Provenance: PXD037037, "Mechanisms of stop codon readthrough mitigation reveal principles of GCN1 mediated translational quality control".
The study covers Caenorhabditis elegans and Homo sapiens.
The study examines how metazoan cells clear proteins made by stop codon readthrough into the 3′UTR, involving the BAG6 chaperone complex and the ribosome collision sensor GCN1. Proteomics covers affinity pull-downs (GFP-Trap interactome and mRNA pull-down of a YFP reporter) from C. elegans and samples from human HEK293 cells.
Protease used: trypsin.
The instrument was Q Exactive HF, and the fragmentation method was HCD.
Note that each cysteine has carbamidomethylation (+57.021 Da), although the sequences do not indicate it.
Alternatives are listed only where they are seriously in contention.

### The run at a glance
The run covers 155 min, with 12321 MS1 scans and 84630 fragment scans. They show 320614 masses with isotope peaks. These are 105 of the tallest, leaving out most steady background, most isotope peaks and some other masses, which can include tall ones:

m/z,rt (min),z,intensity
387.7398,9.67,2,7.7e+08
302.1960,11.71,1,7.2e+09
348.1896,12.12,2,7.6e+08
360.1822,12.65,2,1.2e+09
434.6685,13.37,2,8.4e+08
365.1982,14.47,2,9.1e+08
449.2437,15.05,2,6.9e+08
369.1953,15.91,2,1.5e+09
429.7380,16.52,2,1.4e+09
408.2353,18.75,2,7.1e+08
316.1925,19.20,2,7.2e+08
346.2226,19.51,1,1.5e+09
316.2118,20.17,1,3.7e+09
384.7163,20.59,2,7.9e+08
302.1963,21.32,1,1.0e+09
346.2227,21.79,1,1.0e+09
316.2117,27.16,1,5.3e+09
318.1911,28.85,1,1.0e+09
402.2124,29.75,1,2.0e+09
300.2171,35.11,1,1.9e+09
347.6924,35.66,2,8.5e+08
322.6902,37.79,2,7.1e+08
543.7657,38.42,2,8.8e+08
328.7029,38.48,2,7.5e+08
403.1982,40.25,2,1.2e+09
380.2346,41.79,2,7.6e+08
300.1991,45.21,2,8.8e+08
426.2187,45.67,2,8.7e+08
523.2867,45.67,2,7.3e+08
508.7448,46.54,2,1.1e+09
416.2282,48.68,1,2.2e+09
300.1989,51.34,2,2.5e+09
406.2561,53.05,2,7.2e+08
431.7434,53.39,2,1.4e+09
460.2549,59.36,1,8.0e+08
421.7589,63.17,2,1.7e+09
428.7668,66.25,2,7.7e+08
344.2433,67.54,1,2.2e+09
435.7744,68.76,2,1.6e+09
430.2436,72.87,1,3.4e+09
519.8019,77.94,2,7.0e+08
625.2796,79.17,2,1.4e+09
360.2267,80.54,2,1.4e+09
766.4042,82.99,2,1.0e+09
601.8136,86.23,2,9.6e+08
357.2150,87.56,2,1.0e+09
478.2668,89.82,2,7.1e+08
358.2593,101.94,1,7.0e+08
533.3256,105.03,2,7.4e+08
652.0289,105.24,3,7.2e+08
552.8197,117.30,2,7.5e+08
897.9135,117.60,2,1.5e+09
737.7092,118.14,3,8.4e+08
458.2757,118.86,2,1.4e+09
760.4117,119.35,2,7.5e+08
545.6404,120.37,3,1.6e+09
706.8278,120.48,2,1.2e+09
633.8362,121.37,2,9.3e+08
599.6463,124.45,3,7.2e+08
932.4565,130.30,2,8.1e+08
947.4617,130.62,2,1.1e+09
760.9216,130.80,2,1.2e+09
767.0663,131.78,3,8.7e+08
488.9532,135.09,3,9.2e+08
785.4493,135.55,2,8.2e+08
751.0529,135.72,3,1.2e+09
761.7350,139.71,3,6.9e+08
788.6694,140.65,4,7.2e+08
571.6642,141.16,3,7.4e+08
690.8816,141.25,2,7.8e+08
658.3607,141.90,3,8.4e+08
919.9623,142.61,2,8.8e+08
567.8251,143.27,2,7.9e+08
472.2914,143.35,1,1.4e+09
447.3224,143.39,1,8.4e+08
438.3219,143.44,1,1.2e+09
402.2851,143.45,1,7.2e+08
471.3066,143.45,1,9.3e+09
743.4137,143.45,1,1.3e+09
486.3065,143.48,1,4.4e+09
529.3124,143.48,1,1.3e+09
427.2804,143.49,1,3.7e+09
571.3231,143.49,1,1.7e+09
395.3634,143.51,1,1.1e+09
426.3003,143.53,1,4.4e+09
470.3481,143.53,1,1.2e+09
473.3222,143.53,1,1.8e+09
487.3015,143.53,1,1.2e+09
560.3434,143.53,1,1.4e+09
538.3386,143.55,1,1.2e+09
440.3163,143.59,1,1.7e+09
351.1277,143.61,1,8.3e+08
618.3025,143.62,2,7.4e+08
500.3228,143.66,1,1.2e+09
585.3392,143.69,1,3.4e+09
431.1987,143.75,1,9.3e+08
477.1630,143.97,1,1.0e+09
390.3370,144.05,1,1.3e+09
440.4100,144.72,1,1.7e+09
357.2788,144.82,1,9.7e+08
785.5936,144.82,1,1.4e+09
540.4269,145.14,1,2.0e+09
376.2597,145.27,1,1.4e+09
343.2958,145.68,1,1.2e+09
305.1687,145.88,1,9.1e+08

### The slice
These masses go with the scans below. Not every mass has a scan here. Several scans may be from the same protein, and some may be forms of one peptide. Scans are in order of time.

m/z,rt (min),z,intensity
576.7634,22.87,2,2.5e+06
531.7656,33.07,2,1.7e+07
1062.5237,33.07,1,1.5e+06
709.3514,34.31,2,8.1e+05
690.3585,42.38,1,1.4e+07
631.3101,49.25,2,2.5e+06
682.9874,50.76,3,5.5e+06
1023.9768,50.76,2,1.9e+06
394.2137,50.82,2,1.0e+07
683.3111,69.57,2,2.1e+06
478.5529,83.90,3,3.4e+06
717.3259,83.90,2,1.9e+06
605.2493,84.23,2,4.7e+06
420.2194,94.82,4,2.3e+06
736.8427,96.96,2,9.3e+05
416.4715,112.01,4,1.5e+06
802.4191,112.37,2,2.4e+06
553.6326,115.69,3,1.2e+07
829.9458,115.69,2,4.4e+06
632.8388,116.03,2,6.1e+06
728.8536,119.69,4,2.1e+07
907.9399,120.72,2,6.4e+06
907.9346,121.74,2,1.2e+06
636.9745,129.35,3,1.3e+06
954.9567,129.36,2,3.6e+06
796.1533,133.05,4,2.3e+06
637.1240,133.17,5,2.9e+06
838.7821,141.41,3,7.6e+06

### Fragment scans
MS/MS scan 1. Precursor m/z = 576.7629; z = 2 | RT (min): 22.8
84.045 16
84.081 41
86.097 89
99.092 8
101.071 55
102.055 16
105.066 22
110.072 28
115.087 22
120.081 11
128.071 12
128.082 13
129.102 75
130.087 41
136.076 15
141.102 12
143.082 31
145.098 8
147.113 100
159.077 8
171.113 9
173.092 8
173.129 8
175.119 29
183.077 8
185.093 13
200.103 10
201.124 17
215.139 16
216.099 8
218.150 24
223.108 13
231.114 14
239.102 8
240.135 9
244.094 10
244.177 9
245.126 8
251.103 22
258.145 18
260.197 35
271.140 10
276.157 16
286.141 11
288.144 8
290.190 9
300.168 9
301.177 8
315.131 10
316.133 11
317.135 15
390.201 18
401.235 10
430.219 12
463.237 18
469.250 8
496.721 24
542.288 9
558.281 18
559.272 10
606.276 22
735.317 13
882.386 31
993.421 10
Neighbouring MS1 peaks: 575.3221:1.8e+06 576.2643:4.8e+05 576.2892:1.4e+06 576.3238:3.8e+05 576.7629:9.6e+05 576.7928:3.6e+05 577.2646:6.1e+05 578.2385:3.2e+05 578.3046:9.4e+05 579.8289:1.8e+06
Peak labels: 84.045 (imm(E-H2O)) | 84.081 (imm(K-NH3)) | 101.071 (imm(Q)) | 102.055 (imm(E)) | 115.087 (a2) | 120.081 (imm(F)) | 129.102 (y1-H2O) | 130.087 (y1-NH3) | 143.082 (b2) | 147.113 (y1) | 244.094 (int EGG) | 258.145 (y2-H2O) | 271.140 (b3) | 276.157 (y2) | 390.201 (y4) | 496.721 (y9-H2O++) | 606.276 (y6) | 735.317 (y7) | 882.386 (y8) | 993.421 (y9-NH3)
Proposed peptide: AAQFESEGGEK
How sure: near certain

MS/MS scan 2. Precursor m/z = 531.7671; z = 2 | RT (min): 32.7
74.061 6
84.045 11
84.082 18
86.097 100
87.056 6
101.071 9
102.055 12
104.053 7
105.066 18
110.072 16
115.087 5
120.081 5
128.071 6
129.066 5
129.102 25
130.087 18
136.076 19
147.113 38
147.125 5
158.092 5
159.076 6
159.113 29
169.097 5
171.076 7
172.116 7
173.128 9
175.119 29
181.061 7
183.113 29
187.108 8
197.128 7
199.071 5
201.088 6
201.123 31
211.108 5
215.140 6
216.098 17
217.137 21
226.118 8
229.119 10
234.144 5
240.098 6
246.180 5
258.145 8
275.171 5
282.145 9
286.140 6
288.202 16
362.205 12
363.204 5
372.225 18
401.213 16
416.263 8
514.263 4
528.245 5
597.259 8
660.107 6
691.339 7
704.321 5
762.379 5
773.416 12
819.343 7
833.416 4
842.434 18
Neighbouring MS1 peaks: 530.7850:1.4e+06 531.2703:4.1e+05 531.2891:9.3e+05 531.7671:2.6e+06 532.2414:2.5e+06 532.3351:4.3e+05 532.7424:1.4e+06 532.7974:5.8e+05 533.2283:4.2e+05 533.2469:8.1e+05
Peak labels: 74.061 (imm(T)) | 84.045 (imm(E-H2O)) | 84.082 (imm(K-NH3)) | 101.071 (imm(Q)) | 102.055 (a1) | 104.053 (imm(M)) | 129.102 (y1-H2O) | 130.087 (y1-NH3) | 147.113 (y1) | 201.123 (a2) | 211.108 (b2-H2O) | 229.119 (b2) | 258.145 (y2-NH3) | 275.171 (y2) | 282.145 (b3-H2O) | 372.225 (y3) | 691.339 (y6) | 762.379 (y7) | 833.416 (y8)
Proposed peptide: EVAASMTPQK as its M+1 isotope
How sure: very likely

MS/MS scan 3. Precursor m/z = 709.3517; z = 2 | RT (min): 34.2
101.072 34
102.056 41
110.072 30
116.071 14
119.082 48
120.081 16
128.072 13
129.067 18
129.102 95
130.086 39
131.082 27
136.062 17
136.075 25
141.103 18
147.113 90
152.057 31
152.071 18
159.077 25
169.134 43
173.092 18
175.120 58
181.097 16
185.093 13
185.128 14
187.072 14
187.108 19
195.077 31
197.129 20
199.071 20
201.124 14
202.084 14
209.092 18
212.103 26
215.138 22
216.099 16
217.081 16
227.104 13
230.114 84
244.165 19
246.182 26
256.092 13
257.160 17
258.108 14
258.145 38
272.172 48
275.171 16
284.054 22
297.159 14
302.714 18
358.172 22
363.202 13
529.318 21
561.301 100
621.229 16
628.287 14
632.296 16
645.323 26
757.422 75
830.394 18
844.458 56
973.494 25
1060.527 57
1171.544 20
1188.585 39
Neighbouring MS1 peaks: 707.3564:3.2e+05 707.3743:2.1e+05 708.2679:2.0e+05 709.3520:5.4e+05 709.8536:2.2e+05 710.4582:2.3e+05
Peak labels: 101.072 (imm(Q)) | 102.056 (imm(E)) | 175.120 (y1) | 212.103 (b2-H2O) | 230.114 (b2) | 358.172 (b3) | 363.202 (y3) | 561.301 (y5) | 757.422 (y7) | 844.458 (y8) | 973.494 (y9) | 1060.527 (y10) | 1188.585 (y11)
Proposed peptide: TQQSESPVPTSTR
How sure: near certain

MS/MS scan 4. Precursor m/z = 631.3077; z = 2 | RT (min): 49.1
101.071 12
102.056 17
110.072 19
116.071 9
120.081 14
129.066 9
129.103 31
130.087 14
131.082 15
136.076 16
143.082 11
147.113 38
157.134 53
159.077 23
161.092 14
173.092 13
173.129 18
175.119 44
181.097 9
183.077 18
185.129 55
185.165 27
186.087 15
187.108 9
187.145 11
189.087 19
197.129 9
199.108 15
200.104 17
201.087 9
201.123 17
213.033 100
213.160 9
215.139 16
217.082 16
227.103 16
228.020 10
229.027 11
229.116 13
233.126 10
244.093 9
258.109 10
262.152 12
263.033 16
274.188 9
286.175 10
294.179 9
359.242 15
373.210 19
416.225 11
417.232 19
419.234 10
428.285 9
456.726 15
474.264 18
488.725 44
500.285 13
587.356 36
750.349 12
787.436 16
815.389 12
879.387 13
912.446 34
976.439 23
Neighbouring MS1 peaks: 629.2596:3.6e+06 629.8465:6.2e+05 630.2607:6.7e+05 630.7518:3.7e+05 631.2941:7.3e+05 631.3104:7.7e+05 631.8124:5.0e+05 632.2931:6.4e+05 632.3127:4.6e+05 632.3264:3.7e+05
Peak labels: 102.056 (imm(E)) | 157.134 (a2) | 175.119 (y1) | 185.129 (b2) | 274.188 (y2) | 286.175 (b3) | 456.726 (y8-CH4SO++) | 474.264 (y4) | 488.725 (y8++) | 750.349 (y6) | 815.389 (y7-CH4SO) | 879.387 (y7) | 912.446 (y8-CH4SO) | 976.439 (y8)
Proposed peptide: ALTPEEM(ox)EAVR
How sure: near certain

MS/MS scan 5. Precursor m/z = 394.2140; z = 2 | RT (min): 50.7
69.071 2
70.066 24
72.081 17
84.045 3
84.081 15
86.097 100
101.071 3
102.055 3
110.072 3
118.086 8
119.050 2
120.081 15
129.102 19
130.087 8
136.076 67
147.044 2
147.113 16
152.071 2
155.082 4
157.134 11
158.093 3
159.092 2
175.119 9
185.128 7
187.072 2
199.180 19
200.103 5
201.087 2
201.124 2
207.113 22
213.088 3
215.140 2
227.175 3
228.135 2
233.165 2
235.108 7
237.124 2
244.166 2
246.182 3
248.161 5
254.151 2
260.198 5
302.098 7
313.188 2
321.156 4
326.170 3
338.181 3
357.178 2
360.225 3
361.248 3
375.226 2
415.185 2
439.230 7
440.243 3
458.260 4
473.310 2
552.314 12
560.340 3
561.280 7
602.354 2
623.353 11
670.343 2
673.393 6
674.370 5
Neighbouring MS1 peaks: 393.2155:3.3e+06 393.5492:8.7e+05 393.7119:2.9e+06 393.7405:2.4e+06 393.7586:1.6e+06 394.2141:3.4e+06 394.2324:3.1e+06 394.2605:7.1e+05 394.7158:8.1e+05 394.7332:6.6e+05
Peak labels: none
Proposed peptide: unknown

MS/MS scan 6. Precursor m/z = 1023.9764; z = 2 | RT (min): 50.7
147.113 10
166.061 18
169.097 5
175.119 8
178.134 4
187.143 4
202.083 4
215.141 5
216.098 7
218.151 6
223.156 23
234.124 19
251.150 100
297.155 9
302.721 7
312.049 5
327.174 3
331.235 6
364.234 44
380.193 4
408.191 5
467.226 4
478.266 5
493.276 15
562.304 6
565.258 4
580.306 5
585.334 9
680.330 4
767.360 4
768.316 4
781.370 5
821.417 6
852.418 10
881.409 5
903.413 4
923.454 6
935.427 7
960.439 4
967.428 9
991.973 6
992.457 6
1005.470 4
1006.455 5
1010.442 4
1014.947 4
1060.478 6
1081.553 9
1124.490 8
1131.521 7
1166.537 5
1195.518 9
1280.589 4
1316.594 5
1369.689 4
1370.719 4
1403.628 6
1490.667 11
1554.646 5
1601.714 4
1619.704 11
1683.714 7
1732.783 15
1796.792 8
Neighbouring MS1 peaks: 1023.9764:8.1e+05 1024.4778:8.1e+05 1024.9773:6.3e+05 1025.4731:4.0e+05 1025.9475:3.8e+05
Peak labels: 147.113 (y1) | 202.083 (int SN) | 218.151 (y2) | 223.156 (a2) | 251.150 (b2) | 331.235 (y3) | 364.234 (b3) | 380.193 (int HIE) | 467.226 (int HIES) | 478.266 (y4) | 493.276 (b4) | 562.304 (b5-H2O) | 580.306 (b5) | 680.330 (y6) | 767.360 (y7) | 781.370 (b7) | 852.418 (b8) | 881.409 (y8) | 923.454 (b9) | 935.427 (y18-CH4SO++) | 967.428 (y18++) | 991.973 (precursor-CH4SO++) | 1010.442 (y9) | 1124.490 (y10) | 1131.521 (y11-CH4SO) | 1166.537 (b11) | 1195.518 (y11) | 1280.589 (b12) | 1403.628 (y14-CH4SO) | 1490.667 (y15-CH4SO) | 1554.646 (y15) | 1619.704 (y16-CH4SO) | 1683.714 (y16) | 1732.783 (y17-CH4SO) | 1796.792 (y17)
Proposed peptide: LHIESSNAANENSSDM(ox)LAK
How sure: near certain

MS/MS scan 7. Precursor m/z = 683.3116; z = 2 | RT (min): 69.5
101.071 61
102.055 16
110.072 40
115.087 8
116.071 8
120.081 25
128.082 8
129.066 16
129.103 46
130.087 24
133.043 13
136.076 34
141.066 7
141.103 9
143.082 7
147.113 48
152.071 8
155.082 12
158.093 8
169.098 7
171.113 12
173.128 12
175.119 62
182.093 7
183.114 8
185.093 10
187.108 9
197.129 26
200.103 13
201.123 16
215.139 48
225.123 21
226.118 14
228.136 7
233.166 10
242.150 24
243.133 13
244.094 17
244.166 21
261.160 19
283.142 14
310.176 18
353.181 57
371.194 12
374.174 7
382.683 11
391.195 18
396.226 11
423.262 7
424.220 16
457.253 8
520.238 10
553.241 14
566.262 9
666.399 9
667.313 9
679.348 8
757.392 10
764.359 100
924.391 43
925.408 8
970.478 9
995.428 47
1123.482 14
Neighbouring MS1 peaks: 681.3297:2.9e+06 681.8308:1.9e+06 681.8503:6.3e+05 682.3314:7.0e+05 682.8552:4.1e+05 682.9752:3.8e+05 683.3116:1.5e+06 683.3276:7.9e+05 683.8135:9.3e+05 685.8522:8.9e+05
Peak labels: 101.071 (imm(Q)) | 102.055 (a1) | 120.081 (imm(F)) | 133.043 (imm(C(cam))) | 158.093 (y1-NH3) | 175.119 (y1) | 200.103 (int QA) | 215.139 (a2) | 225.123 (b2-H2O) | 242.150 (int LQ) | 243.133 (b2) | 353.181 (b3-H2O) | 371.194 (b3) | 374.174 (int PFE) | 382.683 (y6++) | 391.195 (y3) | 424.220 (b4-H2O) | 520.238 (y4) | 553.241 (y9-H2O++) | 667.313 (y5) | 764.359 (y6) | 924.391 (y7) | 995.428 (y8) | 1123.482 (y9)
Proposed peptide: ELQACPFESER
How sure: near certain

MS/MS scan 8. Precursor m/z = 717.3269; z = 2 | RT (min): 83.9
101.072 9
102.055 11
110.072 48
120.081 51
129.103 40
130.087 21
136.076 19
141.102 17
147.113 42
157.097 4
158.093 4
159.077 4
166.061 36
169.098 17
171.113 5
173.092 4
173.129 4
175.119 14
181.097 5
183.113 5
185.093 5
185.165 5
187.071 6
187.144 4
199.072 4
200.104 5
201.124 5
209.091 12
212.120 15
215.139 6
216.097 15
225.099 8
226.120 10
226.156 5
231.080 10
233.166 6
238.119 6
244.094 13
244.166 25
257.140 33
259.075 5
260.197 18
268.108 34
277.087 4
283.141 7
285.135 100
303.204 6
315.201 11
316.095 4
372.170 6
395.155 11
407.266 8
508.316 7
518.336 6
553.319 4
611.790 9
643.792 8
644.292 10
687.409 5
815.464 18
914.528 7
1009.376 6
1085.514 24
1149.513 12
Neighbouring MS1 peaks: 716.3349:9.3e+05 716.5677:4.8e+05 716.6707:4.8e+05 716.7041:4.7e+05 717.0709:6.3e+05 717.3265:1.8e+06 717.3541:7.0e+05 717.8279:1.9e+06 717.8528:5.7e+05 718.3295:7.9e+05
Peak labels: 102.055 (imm(E)) | 110.072 (imm(H)) | 120.081 (imm(F)) | 129.103 (y1-H2O) | 130.087 (y1-NH3) | 136.076 (imm(Y)) | 147.113 (y1) | 225.099 (int HS) | 257.140 (a2) | 260.197 (y2) | 285.135 (b2) | 372.170 (b3) | 407.266 (y3) | 508.316 (y4) | 611.790 (y10-CH4SO++) | 643.792 (y10++) | 644.292 (y10++ isotope) | 1009.376 (b8-H2O) | 1085.514 (y9-CH4SO) | 1149.513 (y9)
Proposed peptide: FHSDEYM(ox)TFLK
How sure: near certain

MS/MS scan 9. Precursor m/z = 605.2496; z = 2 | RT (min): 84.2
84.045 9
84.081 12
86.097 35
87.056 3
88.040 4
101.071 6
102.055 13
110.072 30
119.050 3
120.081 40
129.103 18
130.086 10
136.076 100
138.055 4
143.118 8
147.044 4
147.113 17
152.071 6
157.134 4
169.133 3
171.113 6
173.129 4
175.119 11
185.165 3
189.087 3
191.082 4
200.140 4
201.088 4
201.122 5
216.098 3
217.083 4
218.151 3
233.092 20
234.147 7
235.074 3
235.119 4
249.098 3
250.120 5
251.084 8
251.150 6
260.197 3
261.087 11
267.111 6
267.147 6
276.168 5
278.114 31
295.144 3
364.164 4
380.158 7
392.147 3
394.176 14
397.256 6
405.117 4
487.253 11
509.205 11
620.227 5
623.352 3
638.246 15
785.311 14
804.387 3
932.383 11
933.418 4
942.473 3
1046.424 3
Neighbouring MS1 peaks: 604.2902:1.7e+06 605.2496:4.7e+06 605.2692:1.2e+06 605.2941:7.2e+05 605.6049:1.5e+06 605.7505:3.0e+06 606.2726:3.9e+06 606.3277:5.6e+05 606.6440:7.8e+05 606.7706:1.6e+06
Peak labels: 84.045 (imm(E-H2O)) | 84.081 (imm(K-NH3)) | 87.056 (imm(N)) | 88.040 (imm(D)) | 102.055 (imm(E)) | 120.081 (imm(F)) | 129.103 (y1-H2O) | 130.086 (y1-NH3) | 136.076 (imm(Y)) | 147.113 (y1) | 234.147 (y2) | 250.120 (a2) | 261.087 (b2-NH3) | 267.147 (int FF-CO) | 278.114 (b2) | 295.144 (int FF) | 392.147 (int FED) | 394.176 (y3) | 509.205 (y4) | 638.246 (y5) | 785.311 (y6) | 932.383 (y7) | 1046.424 (y8)
Proposed peptide: YNFFEDCSK
How sure: near certain

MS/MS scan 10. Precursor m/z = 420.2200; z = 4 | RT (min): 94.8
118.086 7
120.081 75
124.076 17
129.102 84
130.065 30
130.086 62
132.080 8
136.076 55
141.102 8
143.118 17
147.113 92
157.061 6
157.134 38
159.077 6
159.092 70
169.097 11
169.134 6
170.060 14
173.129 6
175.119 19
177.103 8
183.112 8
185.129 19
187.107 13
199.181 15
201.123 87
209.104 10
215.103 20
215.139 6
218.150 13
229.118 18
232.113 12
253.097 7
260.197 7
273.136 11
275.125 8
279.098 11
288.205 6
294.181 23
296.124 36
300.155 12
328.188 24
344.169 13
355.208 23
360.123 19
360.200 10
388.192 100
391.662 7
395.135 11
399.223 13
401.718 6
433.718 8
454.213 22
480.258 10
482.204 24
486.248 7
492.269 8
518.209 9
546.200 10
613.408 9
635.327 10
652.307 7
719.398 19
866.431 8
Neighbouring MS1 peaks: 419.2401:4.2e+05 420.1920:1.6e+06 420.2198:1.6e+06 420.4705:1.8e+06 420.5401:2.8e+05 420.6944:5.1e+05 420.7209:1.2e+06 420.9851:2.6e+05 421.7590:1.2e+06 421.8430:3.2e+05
Peak labels: 129.102 (y1-H2O) | 130.086 (y1-NH3) | 147.113 (y1) | 159.092 (imm(W)) | 187.107 (a2) | 201.123 (y2-NH3) | 215.103 (b2) | 218.150 (y2) | 300.155 (int DIA) | 328.188 (b3) | 355.208 (y3) | 360.200 (y7++) | 399.223 (b4) | 401.718 (y8-CH4SO++) | 433.718 (y8++) | 492.269 (y4) | 719.398 (y7) | 866.431 (y8)
Proposed peptide: VDIAINWM(ox)GGLHHAK
How sure: near certain

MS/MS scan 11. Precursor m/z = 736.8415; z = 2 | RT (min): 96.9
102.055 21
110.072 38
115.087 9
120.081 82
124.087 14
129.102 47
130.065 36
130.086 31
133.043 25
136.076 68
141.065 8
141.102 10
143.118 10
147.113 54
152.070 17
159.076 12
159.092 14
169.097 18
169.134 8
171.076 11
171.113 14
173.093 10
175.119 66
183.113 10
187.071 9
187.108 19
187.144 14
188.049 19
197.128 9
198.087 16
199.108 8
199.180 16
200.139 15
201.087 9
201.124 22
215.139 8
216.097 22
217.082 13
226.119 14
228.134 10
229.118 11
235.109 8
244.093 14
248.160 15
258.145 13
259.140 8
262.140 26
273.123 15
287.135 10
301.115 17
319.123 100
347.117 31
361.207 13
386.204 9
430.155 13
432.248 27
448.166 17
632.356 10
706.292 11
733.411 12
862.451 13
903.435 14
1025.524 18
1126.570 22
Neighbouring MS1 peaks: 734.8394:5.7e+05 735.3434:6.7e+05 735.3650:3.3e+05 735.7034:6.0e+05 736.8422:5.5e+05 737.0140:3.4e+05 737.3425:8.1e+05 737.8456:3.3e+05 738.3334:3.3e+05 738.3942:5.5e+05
Peak labels: 102.055 (imm(E)) | 129.102 (y1-H2O) | 130.086 (y1-NH3) | 133.043 (a1) | 136.076 (imm(Y)) | 147.113 (y1) | 159.092 (imm(W)) | 262.140 (y2) | 319.123 (a2) | 347.117 (b2) | 361.207 (y3) | 430.155 (b3-H2O) | 432.248 (y4) | 448.166 (b3) | 632.356 (y6) | 733.411 (y7) | 862.451 (y8) | 1025.524 (y9) | 1126.570 (y10)
Proposed peptide: CWTYETSIAVDK
How sure: near certain

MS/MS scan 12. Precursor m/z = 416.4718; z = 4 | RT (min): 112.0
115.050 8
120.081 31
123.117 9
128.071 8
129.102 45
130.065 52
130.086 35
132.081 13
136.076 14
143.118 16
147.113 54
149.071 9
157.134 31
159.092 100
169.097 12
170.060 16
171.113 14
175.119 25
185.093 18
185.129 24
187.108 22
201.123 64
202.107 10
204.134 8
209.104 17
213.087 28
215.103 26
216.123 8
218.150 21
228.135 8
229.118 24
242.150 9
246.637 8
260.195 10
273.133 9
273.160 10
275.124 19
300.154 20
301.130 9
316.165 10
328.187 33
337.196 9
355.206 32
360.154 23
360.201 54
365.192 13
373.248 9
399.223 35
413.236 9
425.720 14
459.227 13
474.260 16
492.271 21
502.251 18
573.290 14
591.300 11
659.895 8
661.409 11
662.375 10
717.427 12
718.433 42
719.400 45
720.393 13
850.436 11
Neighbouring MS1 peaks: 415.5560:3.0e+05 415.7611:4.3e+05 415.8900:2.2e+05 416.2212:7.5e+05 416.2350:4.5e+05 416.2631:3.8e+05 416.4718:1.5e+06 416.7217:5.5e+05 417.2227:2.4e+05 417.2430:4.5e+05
Peak labels: 115.050 (int GG) | 129.102 (y1-H2O) | 130.086 (y1-NH3) | 143.118 (int GL-CO) | 147.113 (y1) | 157.134 (int IA-CO) | 159.092 (imm(W)) | 171.113 (int GL) | 185.129 (int IA) | 187.108 (a2) | 201.123 (y2-NH3) | 209.104 (int HA) | 215.103 (b2) | 218.150 (y2) | 228.135 (int IN) | 229.118 (int DI) | 246.637 (y4++) | 273.133 (int NW-CO) | 275.124 (int HH) | 300.154 (int DIA) | 301.130 (int NW) | 328.187 (b3) | 337.196 (y3-H2O) | 355.206 (y3) | 360.201 (y7++) | 365.192 (int GGLH) | 399.223 (b4) | 425.720 (y8++) | 474.260 (y4-H2O) | 492.271 (y4) | 662.375 (y6) | 719.400 (y7) | 850.436 (y8)
Proposed peptide: VDIAINWMGGLHHAK as its M+1 isotope
How sure: near certain

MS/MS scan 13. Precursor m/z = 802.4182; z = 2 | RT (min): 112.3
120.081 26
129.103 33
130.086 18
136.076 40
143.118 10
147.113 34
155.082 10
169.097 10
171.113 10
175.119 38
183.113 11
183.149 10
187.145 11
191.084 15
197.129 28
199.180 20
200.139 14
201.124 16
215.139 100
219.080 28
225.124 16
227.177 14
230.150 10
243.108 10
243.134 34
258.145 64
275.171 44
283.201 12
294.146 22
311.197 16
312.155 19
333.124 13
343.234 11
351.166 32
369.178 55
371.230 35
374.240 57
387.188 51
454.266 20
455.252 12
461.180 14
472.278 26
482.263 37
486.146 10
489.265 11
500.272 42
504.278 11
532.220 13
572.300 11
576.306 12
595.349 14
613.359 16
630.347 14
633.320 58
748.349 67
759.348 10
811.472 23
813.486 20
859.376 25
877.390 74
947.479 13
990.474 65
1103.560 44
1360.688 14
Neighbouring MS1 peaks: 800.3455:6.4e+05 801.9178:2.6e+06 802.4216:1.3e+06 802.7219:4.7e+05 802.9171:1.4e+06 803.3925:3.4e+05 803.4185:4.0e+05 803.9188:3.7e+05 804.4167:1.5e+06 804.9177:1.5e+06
Peak labels: none
Proposed peptide: unidentified

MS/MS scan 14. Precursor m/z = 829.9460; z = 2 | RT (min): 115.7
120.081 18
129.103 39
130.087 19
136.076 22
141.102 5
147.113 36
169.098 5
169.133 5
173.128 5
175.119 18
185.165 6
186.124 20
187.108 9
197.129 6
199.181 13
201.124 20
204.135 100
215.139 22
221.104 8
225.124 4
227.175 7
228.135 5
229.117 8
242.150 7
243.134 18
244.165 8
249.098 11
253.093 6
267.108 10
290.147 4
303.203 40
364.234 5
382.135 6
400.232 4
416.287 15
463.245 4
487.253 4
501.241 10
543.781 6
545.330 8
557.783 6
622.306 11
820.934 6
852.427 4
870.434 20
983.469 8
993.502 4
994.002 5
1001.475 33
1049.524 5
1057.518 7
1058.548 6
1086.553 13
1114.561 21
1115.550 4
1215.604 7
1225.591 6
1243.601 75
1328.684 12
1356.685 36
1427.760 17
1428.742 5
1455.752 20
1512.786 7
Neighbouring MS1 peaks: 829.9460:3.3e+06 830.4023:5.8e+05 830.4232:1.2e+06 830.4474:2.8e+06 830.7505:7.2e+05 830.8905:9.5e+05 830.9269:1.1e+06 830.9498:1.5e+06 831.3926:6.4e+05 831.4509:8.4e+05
Peak labels: 129.103 (y1-H2O) | 130.087 (y1-NH3) | 147.113 (y1) | 186.124 (y2-H2O) | 187.108 (y2-NH3) | 199.181 (int IL-CO) | 204.135 (y2) | 215.139 (a2) | 225.124 (b2-H2O) | 227.175 (int IL) | 228.135 (int LN) | 243.134 (b2) | 303.203 (y3) | 416.287 (y4) | 501.241 (b8++) | 545.330 (y5) | 557.783 (b9++) | 622.306 (b10++) | 820.934 (precursor-H2O++) | 852.427 (b7-H2O) | 870.434 (b7) | 983.469 (b8-H2O) | 1001.475 (b8) | 1114.561 (b9) | 1215.604 (a10) | 1225.591 (b10-H2O) | 1243.601 (b10) | 1328.684 (a11) | 1356.685 (b11) | 1427.760 (a12) | 1455.752 (b12) | 1512.786 (b13)
Proposed peptide: EILNREDMIELVGK
How sure: near certain

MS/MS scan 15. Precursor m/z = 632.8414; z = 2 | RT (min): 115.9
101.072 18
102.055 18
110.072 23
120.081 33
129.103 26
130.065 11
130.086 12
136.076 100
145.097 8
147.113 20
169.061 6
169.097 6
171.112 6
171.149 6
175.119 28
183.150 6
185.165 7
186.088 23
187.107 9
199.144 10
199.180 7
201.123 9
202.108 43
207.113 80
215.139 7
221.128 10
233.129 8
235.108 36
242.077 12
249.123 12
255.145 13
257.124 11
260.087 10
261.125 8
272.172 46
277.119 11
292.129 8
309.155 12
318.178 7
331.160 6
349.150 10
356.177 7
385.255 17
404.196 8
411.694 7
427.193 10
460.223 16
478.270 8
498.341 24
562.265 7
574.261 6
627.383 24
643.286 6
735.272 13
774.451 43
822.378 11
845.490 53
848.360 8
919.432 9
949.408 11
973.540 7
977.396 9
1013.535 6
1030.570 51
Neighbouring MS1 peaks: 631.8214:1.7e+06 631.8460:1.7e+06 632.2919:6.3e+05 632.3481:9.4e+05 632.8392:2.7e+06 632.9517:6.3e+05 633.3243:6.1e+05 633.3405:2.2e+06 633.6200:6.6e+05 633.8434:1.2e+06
Peak labels: 101.072 (imm(Q)) | 102.055 (imm(E)) | 120.081 (imm(F)) | 136.076 (imm(Y)) | 175.119 (y1) | 186.088 (int GQ) | 207.113 (a2) | 235.108 (b2) | 249.123 (int FE-CO) | 255.145 (y2-NH3) | 257.124 (int GQA) | 272.172 (y2) | 277.119 (int FE) | 292.129 (b3) | 349.150 (int YGQ) | 385.255 (y3) | 404.196 (int GQAF) | 478.270 (y8-H2O++) | 498.341 (y4) | 627.383 (y5) | 774.451 (y6) | 845.490 (y7) | 973.540 (y8) | 1013.535 (y9-NH3) | 1030.570 (y9)
Proposed peptide: AYGQAFEIIPR
How sure: near certain

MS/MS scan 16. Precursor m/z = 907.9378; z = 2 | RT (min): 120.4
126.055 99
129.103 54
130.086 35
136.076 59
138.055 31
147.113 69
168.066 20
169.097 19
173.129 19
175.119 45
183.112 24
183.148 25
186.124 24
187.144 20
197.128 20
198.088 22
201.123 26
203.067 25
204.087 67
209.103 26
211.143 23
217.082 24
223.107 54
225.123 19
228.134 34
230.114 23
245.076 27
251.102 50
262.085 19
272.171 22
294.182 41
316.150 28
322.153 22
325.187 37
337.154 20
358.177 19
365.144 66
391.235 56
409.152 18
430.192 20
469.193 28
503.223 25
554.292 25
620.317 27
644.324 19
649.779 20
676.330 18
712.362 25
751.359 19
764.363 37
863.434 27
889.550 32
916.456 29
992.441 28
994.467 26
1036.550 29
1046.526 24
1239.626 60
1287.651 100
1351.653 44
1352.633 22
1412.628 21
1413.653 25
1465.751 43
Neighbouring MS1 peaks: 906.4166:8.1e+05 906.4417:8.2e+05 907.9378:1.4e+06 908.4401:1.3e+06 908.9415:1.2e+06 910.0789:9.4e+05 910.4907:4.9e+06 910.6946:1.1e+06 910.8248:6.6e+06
Peak labels: 136.076 (imm(Y)) | 175.119 (y1) | 223.107 (a2) | 251.102 (b2) | 272.171 (y2) | 337.154 (a3) | 358.177 (int PLM(ox)) | 365.144 (b3) | 644.324 (y13-CH4SO++) | 676.330 (y13++) | 764.363 (y8) | 863.434 (y9) | 994.467 (y10) | 1287.651 (y13-CH4SO) | 1351.653 (y13)
Proposed peptide: SYNVPLM(ox)MVGGGGYTPR
How sure: very likely
Other candidates: SYNVPLMM(ox)VGGGGYTPR - long shot
The site of the modification is ambiguous.

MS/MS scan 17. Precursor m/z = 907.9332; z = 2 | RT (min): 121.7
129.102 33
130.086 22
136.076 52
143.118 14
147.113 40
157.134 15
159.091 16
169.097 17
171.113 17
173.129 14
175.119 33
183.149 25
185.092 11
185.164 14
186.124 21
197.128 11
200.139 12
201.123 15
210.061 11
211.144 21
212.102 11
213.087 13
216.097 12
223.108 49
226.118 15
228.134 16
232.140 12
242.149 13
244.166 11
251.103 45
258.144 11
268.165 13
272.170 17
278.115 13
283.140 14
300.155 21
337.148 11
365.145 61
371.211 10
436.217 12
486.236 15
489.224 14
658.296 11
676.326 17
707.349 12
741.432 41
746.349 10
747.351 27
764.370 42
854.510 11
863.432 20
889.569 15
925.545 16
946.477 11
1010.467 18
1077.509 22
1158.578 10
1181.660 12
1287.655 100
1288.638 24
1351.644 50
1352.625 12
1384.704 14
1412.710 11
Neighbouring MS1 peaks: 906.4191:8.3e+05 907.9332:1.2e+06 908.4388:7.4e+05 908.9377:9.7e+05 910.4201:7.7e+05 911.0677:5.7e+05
The same precursor as scan 16. A modification may sit on another residue here, which would move the fragments between the two sites. Shared peaks include scan 16's b2, b3, y1, y2, y8, y9, y13 and y13++.
Peak labels: 136.076 (imm(Y)) | 175.119 (y1) | 223.108 (a2) | 251.103 (b2) | 272.170 (y2) | 278.115 (int GGY) | 337.148 (a3) | 365.145 (b3) | 676.326 (y13++) | 707.349 (y7) | 746.349 (y8-H2O) | 747.351 (y8-NH3) | 764.370 (y8) | 863.432 (y9) | 946.477 (y10-CH4SO) | 1010.467 (y10) | 1077.509 (y11-CH4SO) | 1287.655 (y13-CH4SO) | 1351.644 (y13)
Proposed peptide: SYNVPLMM(ox)VGGGGYTPR
How sure: very likely

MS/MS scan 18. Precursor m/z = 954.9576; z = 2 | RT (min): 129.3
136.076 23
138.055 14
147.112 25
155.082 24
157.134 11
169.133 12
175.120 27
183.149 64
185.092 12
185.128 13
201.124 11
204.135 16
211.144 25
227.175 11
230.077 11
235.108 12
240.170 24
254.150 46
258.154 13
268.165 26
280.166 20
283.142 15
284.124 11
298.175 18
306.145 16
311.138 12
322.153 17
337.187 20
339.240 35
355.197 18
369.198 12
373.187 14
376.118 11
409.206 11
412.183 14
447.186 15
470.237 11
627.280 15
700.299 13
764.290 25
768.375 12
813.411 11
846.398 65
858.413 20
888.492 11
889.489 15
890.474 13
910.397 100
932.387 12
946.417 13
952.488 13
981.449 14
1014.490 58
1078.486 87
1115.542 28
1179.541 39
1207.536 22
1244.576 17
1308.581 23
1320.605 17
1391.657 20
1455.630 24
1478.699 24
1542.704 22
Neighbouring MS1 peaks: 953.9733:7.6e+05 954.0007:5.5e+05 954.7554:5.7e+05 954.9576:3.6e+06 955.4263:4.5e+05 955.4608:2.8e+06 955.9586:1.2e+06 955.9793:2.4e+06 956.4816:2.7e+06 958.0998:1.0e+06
Peak labels: 147.112 (y1) | 254.150 (b3) | 268.165 (int GPL) | 280.166 (int PLS-H2O) | 284.124 (int PGE) | 298.175 (int PLS) | 355.197 (int GPLS) | 409.206 (y3) | 627.280 (y5) | 813.411 (b8-H2O) | 846.398 (y8-CH4SO) | 910.397 (y8) | 981.449 (y9) | 1014.490 (y10-CH4SO) | 1078.486 (y10) | 1115.542 (y11-CH4SO) | 1179.541 (y11) | 1244.576 (y12-CH4SO) | 1308.581 (y12) | 1455.630 (y13) | 1542.704 (y14)
Proposed peptide: VGPLSFETPAPGEM(ox)AFDK
How sure: very likely

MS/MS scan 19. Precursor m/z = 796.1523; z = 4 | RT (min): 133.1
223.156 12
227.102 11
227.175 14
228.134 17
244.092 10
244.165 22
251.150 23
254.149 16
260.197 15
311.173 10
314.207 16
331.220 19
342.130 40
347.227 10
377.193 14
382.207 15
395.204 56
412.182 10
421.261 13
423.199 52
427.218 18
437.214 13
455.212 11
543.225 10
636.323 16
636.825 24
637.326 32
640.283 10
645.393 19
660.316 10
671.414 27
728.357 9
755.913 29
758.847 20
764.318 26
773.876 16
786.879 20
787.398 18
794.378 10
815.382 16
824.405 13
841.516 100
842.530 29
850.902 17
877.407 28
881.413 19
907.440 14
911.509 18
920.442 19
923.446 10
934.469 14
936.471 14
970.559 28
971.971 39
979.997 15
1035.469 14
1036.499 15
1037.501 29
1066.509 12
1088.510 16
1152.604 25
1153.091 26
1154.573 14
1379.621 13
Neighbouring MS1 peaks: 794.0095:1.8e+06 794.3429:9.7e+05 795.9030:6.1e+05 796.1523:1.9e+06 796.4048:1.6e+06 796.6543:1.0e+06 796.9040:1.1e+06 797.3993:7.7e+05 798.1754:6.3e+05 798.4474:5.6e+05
Peak labels: 254.149 (int PVG) | 260.197 (y2) | 314.207 (int LSI) | 342.130 (int PED) | 347.227 (y3) | 382.207 (int PVGQ) | 395.204 (a4) | 421.261 (y8++) | 423.199 (b4) | 455.212 (int PEDI) | 640.283 (int PNYGAH) | 645.393 (y6) | 758.847 (b14++) | 764.318 (b7) | 815.382 (b15++) | 841.516 (y8) | 850.902 (b16++) | 877.407 (b8) | 907.440 (b17++) | 970.559 (y9) | 971.971 (b18++) | 1037.501 (b19++) | 1088.510 (b10) | 1152.604 (y21++) | 1379.621 (b13)
Proposed peptide: LDGHPEDIPNYGAHIAIEMHEPVGQLSIK as its M+1 isotope
How sure: near certain

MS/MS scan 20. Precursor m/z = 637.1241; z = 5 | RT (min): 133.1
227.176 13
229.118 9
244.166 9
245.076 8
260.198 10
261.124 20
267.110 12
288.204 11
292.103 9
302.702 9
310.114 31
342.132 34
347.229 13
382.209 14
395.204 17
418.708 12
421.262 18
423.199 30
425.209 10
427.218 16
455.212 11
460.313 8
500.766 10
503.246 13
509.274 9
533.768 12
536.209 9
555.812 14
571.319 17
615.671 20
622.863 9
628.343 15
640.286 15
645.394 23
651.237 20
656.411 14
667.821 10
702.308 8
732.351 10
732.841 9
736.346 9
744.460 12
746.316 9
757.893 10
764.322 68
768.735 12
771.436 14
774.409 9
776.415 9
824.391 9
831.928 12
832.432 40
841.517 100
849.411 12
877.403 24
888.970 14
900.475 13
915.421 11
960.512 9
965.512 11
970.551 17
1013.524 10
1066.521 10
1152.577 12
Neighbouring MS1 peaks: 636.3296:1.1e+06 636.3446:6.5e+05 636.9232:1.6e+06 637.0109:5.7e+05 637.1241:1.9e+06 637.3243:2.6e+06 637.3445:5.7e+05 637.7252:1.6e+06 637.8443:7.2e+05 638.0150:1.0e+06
Peak labels: 229.118 (b2) | 260.198 (y2) | 310.114 (int DGH) | 342.132 (int PED) | 347.229 (y3) | 382.209 (int PVGQ) | 395.204 (a4) | 421.262 (y8++) | 423.199 (b4) | 455.212 (int PEDI) | 460.313 (y4) | 640.286 (int PNYGAH) | 645.394 (y6) | 744.460 (y7) | 746.316 (b7-H2O) | 764.322 (b7) | 768.735 (y21+++) | 776.415 (y14++) | 841.517 (y8) | 849.411 (a8) | 877.403 (b8) | 965.512 (y18++) | 970.551 (y9)
Proposed peptide: LDGHPEDIPNYGAHIAIEMHEPVGQLSIK as its M+1 isotope
How sure: very likely

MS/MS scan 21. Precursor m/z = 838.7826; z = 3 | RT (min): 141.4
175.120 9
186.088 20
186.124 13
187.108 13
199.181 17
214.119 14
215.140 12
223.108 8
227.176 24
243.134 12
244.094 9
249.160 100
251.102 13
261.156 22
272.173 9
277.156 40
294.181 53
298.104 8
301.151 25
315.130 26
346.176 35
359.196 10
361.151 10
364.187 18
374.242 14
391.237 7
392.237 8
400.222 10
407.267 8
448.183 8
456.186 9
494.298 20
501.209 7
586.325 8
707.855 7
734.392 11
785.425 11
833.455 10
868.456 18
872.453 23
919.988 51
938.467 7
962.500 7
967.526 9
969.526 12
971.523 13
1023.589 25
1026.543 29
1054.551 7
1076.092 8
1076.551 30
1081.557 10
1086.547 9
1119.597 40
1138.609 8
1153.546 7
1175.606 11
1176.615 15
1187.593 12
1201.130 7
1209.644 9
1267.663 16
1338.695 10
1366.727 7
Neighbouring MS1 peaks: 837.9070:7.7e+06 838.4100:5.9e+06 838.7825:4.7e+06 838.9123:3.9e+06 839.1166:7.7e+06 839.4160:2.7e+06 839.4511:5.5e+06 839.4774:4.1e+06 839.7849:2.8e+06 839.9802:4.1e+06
Peak labels: 186.124 (int VN-CO) | 187.108 (int SV) | 214.119 (int VN) | 215.140 (int IT) | 223.108 (int YS-CO) | 249.160 (a2) | 251.102 (int YS) | 277.156 (b2) | 294.181 (y2) | 301.151 (int SVN) | 346.176 (b3-H2O) | 364.187 (b3) | 400.222 (int SVNV) | 407.267 (y3) | 494.298 (y4) | 785.425 (y6) | 872.453 (y7) | 919.988 (y16++) | 969.526 (y17++) | 971.523 (y8) | 1026.543 (y18++) | 1054.551 (b19++) | 1076.092 (y19++) | 1086.547 (y9) | 1119.597 (y20++) | 1175.606 (b21-H2O++) | 1187.593 (y10) | 1201.130 (y21++)
Proposed peptide: LYSVNVPLRDGITDVSYQSIFK
How sure: near certain

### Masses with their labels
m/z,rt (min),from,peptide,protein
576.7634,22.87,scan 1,AAQFESEGGEK,hda-1
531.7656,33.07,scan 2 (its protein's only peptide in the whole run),EVAASMTPQK as its M+1 isotope,TPM domain-containing protein (Q9XXJ4) (rests on one peptide)
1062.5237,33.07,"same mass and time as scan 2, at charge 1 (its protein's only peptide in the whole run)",EVAASMTPQK as its M+1 isotope,TPM domain-containing protein (Q9XXJ4) (rests on one peptide)
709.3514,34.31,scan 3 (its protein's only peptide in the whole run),TQQSESPVPTSTR,myrf-1 (rests on one peptide)
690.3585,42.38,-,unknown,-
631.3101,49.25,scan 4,ALTPEEM(ox)EAVR,odr-4
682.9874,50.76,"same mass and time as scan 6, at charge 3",LHIESSNAANENSSDM(ox)LAK,hda-1
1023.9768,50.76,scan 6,LHIESSNAANENSSDM(ox)LAK,hda-1
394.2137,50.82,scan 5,unknown,-
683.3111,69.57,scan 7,ELQACPFESER,set-26 (or a close relative)
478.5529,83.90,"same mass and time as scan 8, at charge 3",FHSDEYM(ox)TFLK,hda-1
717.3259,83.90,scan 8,FHSDEYM(ox)TFLK,hda-1
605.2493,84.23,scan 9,YNFFEDCSK,cct-7
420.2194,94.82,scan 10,VDIAINWM(ox)GGLHHAK,hda-1
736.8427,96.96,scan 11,CWTYETSIAVDK,hda-1
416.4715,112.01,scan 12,VDIAINWMGGLHHAK as its M+1 isotope,hda-1
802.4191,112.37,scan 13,unknown,-
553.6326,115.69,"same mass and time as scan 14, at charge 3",EILNREDMIELVGK,spg-7
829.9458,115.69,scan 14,EILNREDMIELVGK,spg-7
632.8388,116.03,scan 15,AYGQAFEIIPR,cct-7
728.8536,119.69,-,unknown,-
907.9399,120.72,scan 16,SYNVPLM(ox)MVGGGGYTPR (site uncertain),hda-1
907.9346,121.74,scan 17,SYNVPLMM(ox)VGGGGYTPR,hda-1
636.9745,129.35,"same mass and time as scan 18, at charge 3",VGPLSFETPAPGEM(ox)AFDK,spg-7
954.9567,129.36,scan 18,VGPLSFETPAPGEM(ox)AFDK,spg-7
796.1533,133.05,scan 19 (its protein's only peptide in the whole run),LDGHPEDIPNYGAHIAIEMHEPVGQLSIK as its M+1 isotope,acp-5 (rests on one peptide)
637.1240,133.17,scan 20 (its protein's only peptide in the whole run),LDGHPEDIPNYGAHIAIEMHEPVGQLSIK as its M+1 isotope,acp-5 (rests on one peptide)
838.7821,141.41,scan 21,LYSVNVPLRDGITDVSYQSIFK,hda-1

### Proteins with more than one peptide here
- Scans 1, 6, 8, 10, 11, 12, 16, 17 and 21: 7 peptides of Histone deacetylase 1 (hda-1, O17695). These scans cover residues 71-81, 133-147, 225-246, 294-310, 315-326, 347-365 and 446-456 of its 461 residues.
- Scans 9 and 15: 2 peptides of T-complex protein 1 subunit eta (cct-7, Q9TZS5). These scans cover residues 356-364 and 435-445 of its 535 residues.
- Scans 14 and 18: 2 peptides of AFG3-like protein spg-7 (spg-7, Q9N3T5). These scans cover residues 655-672 and 719-732 of its 782 residues.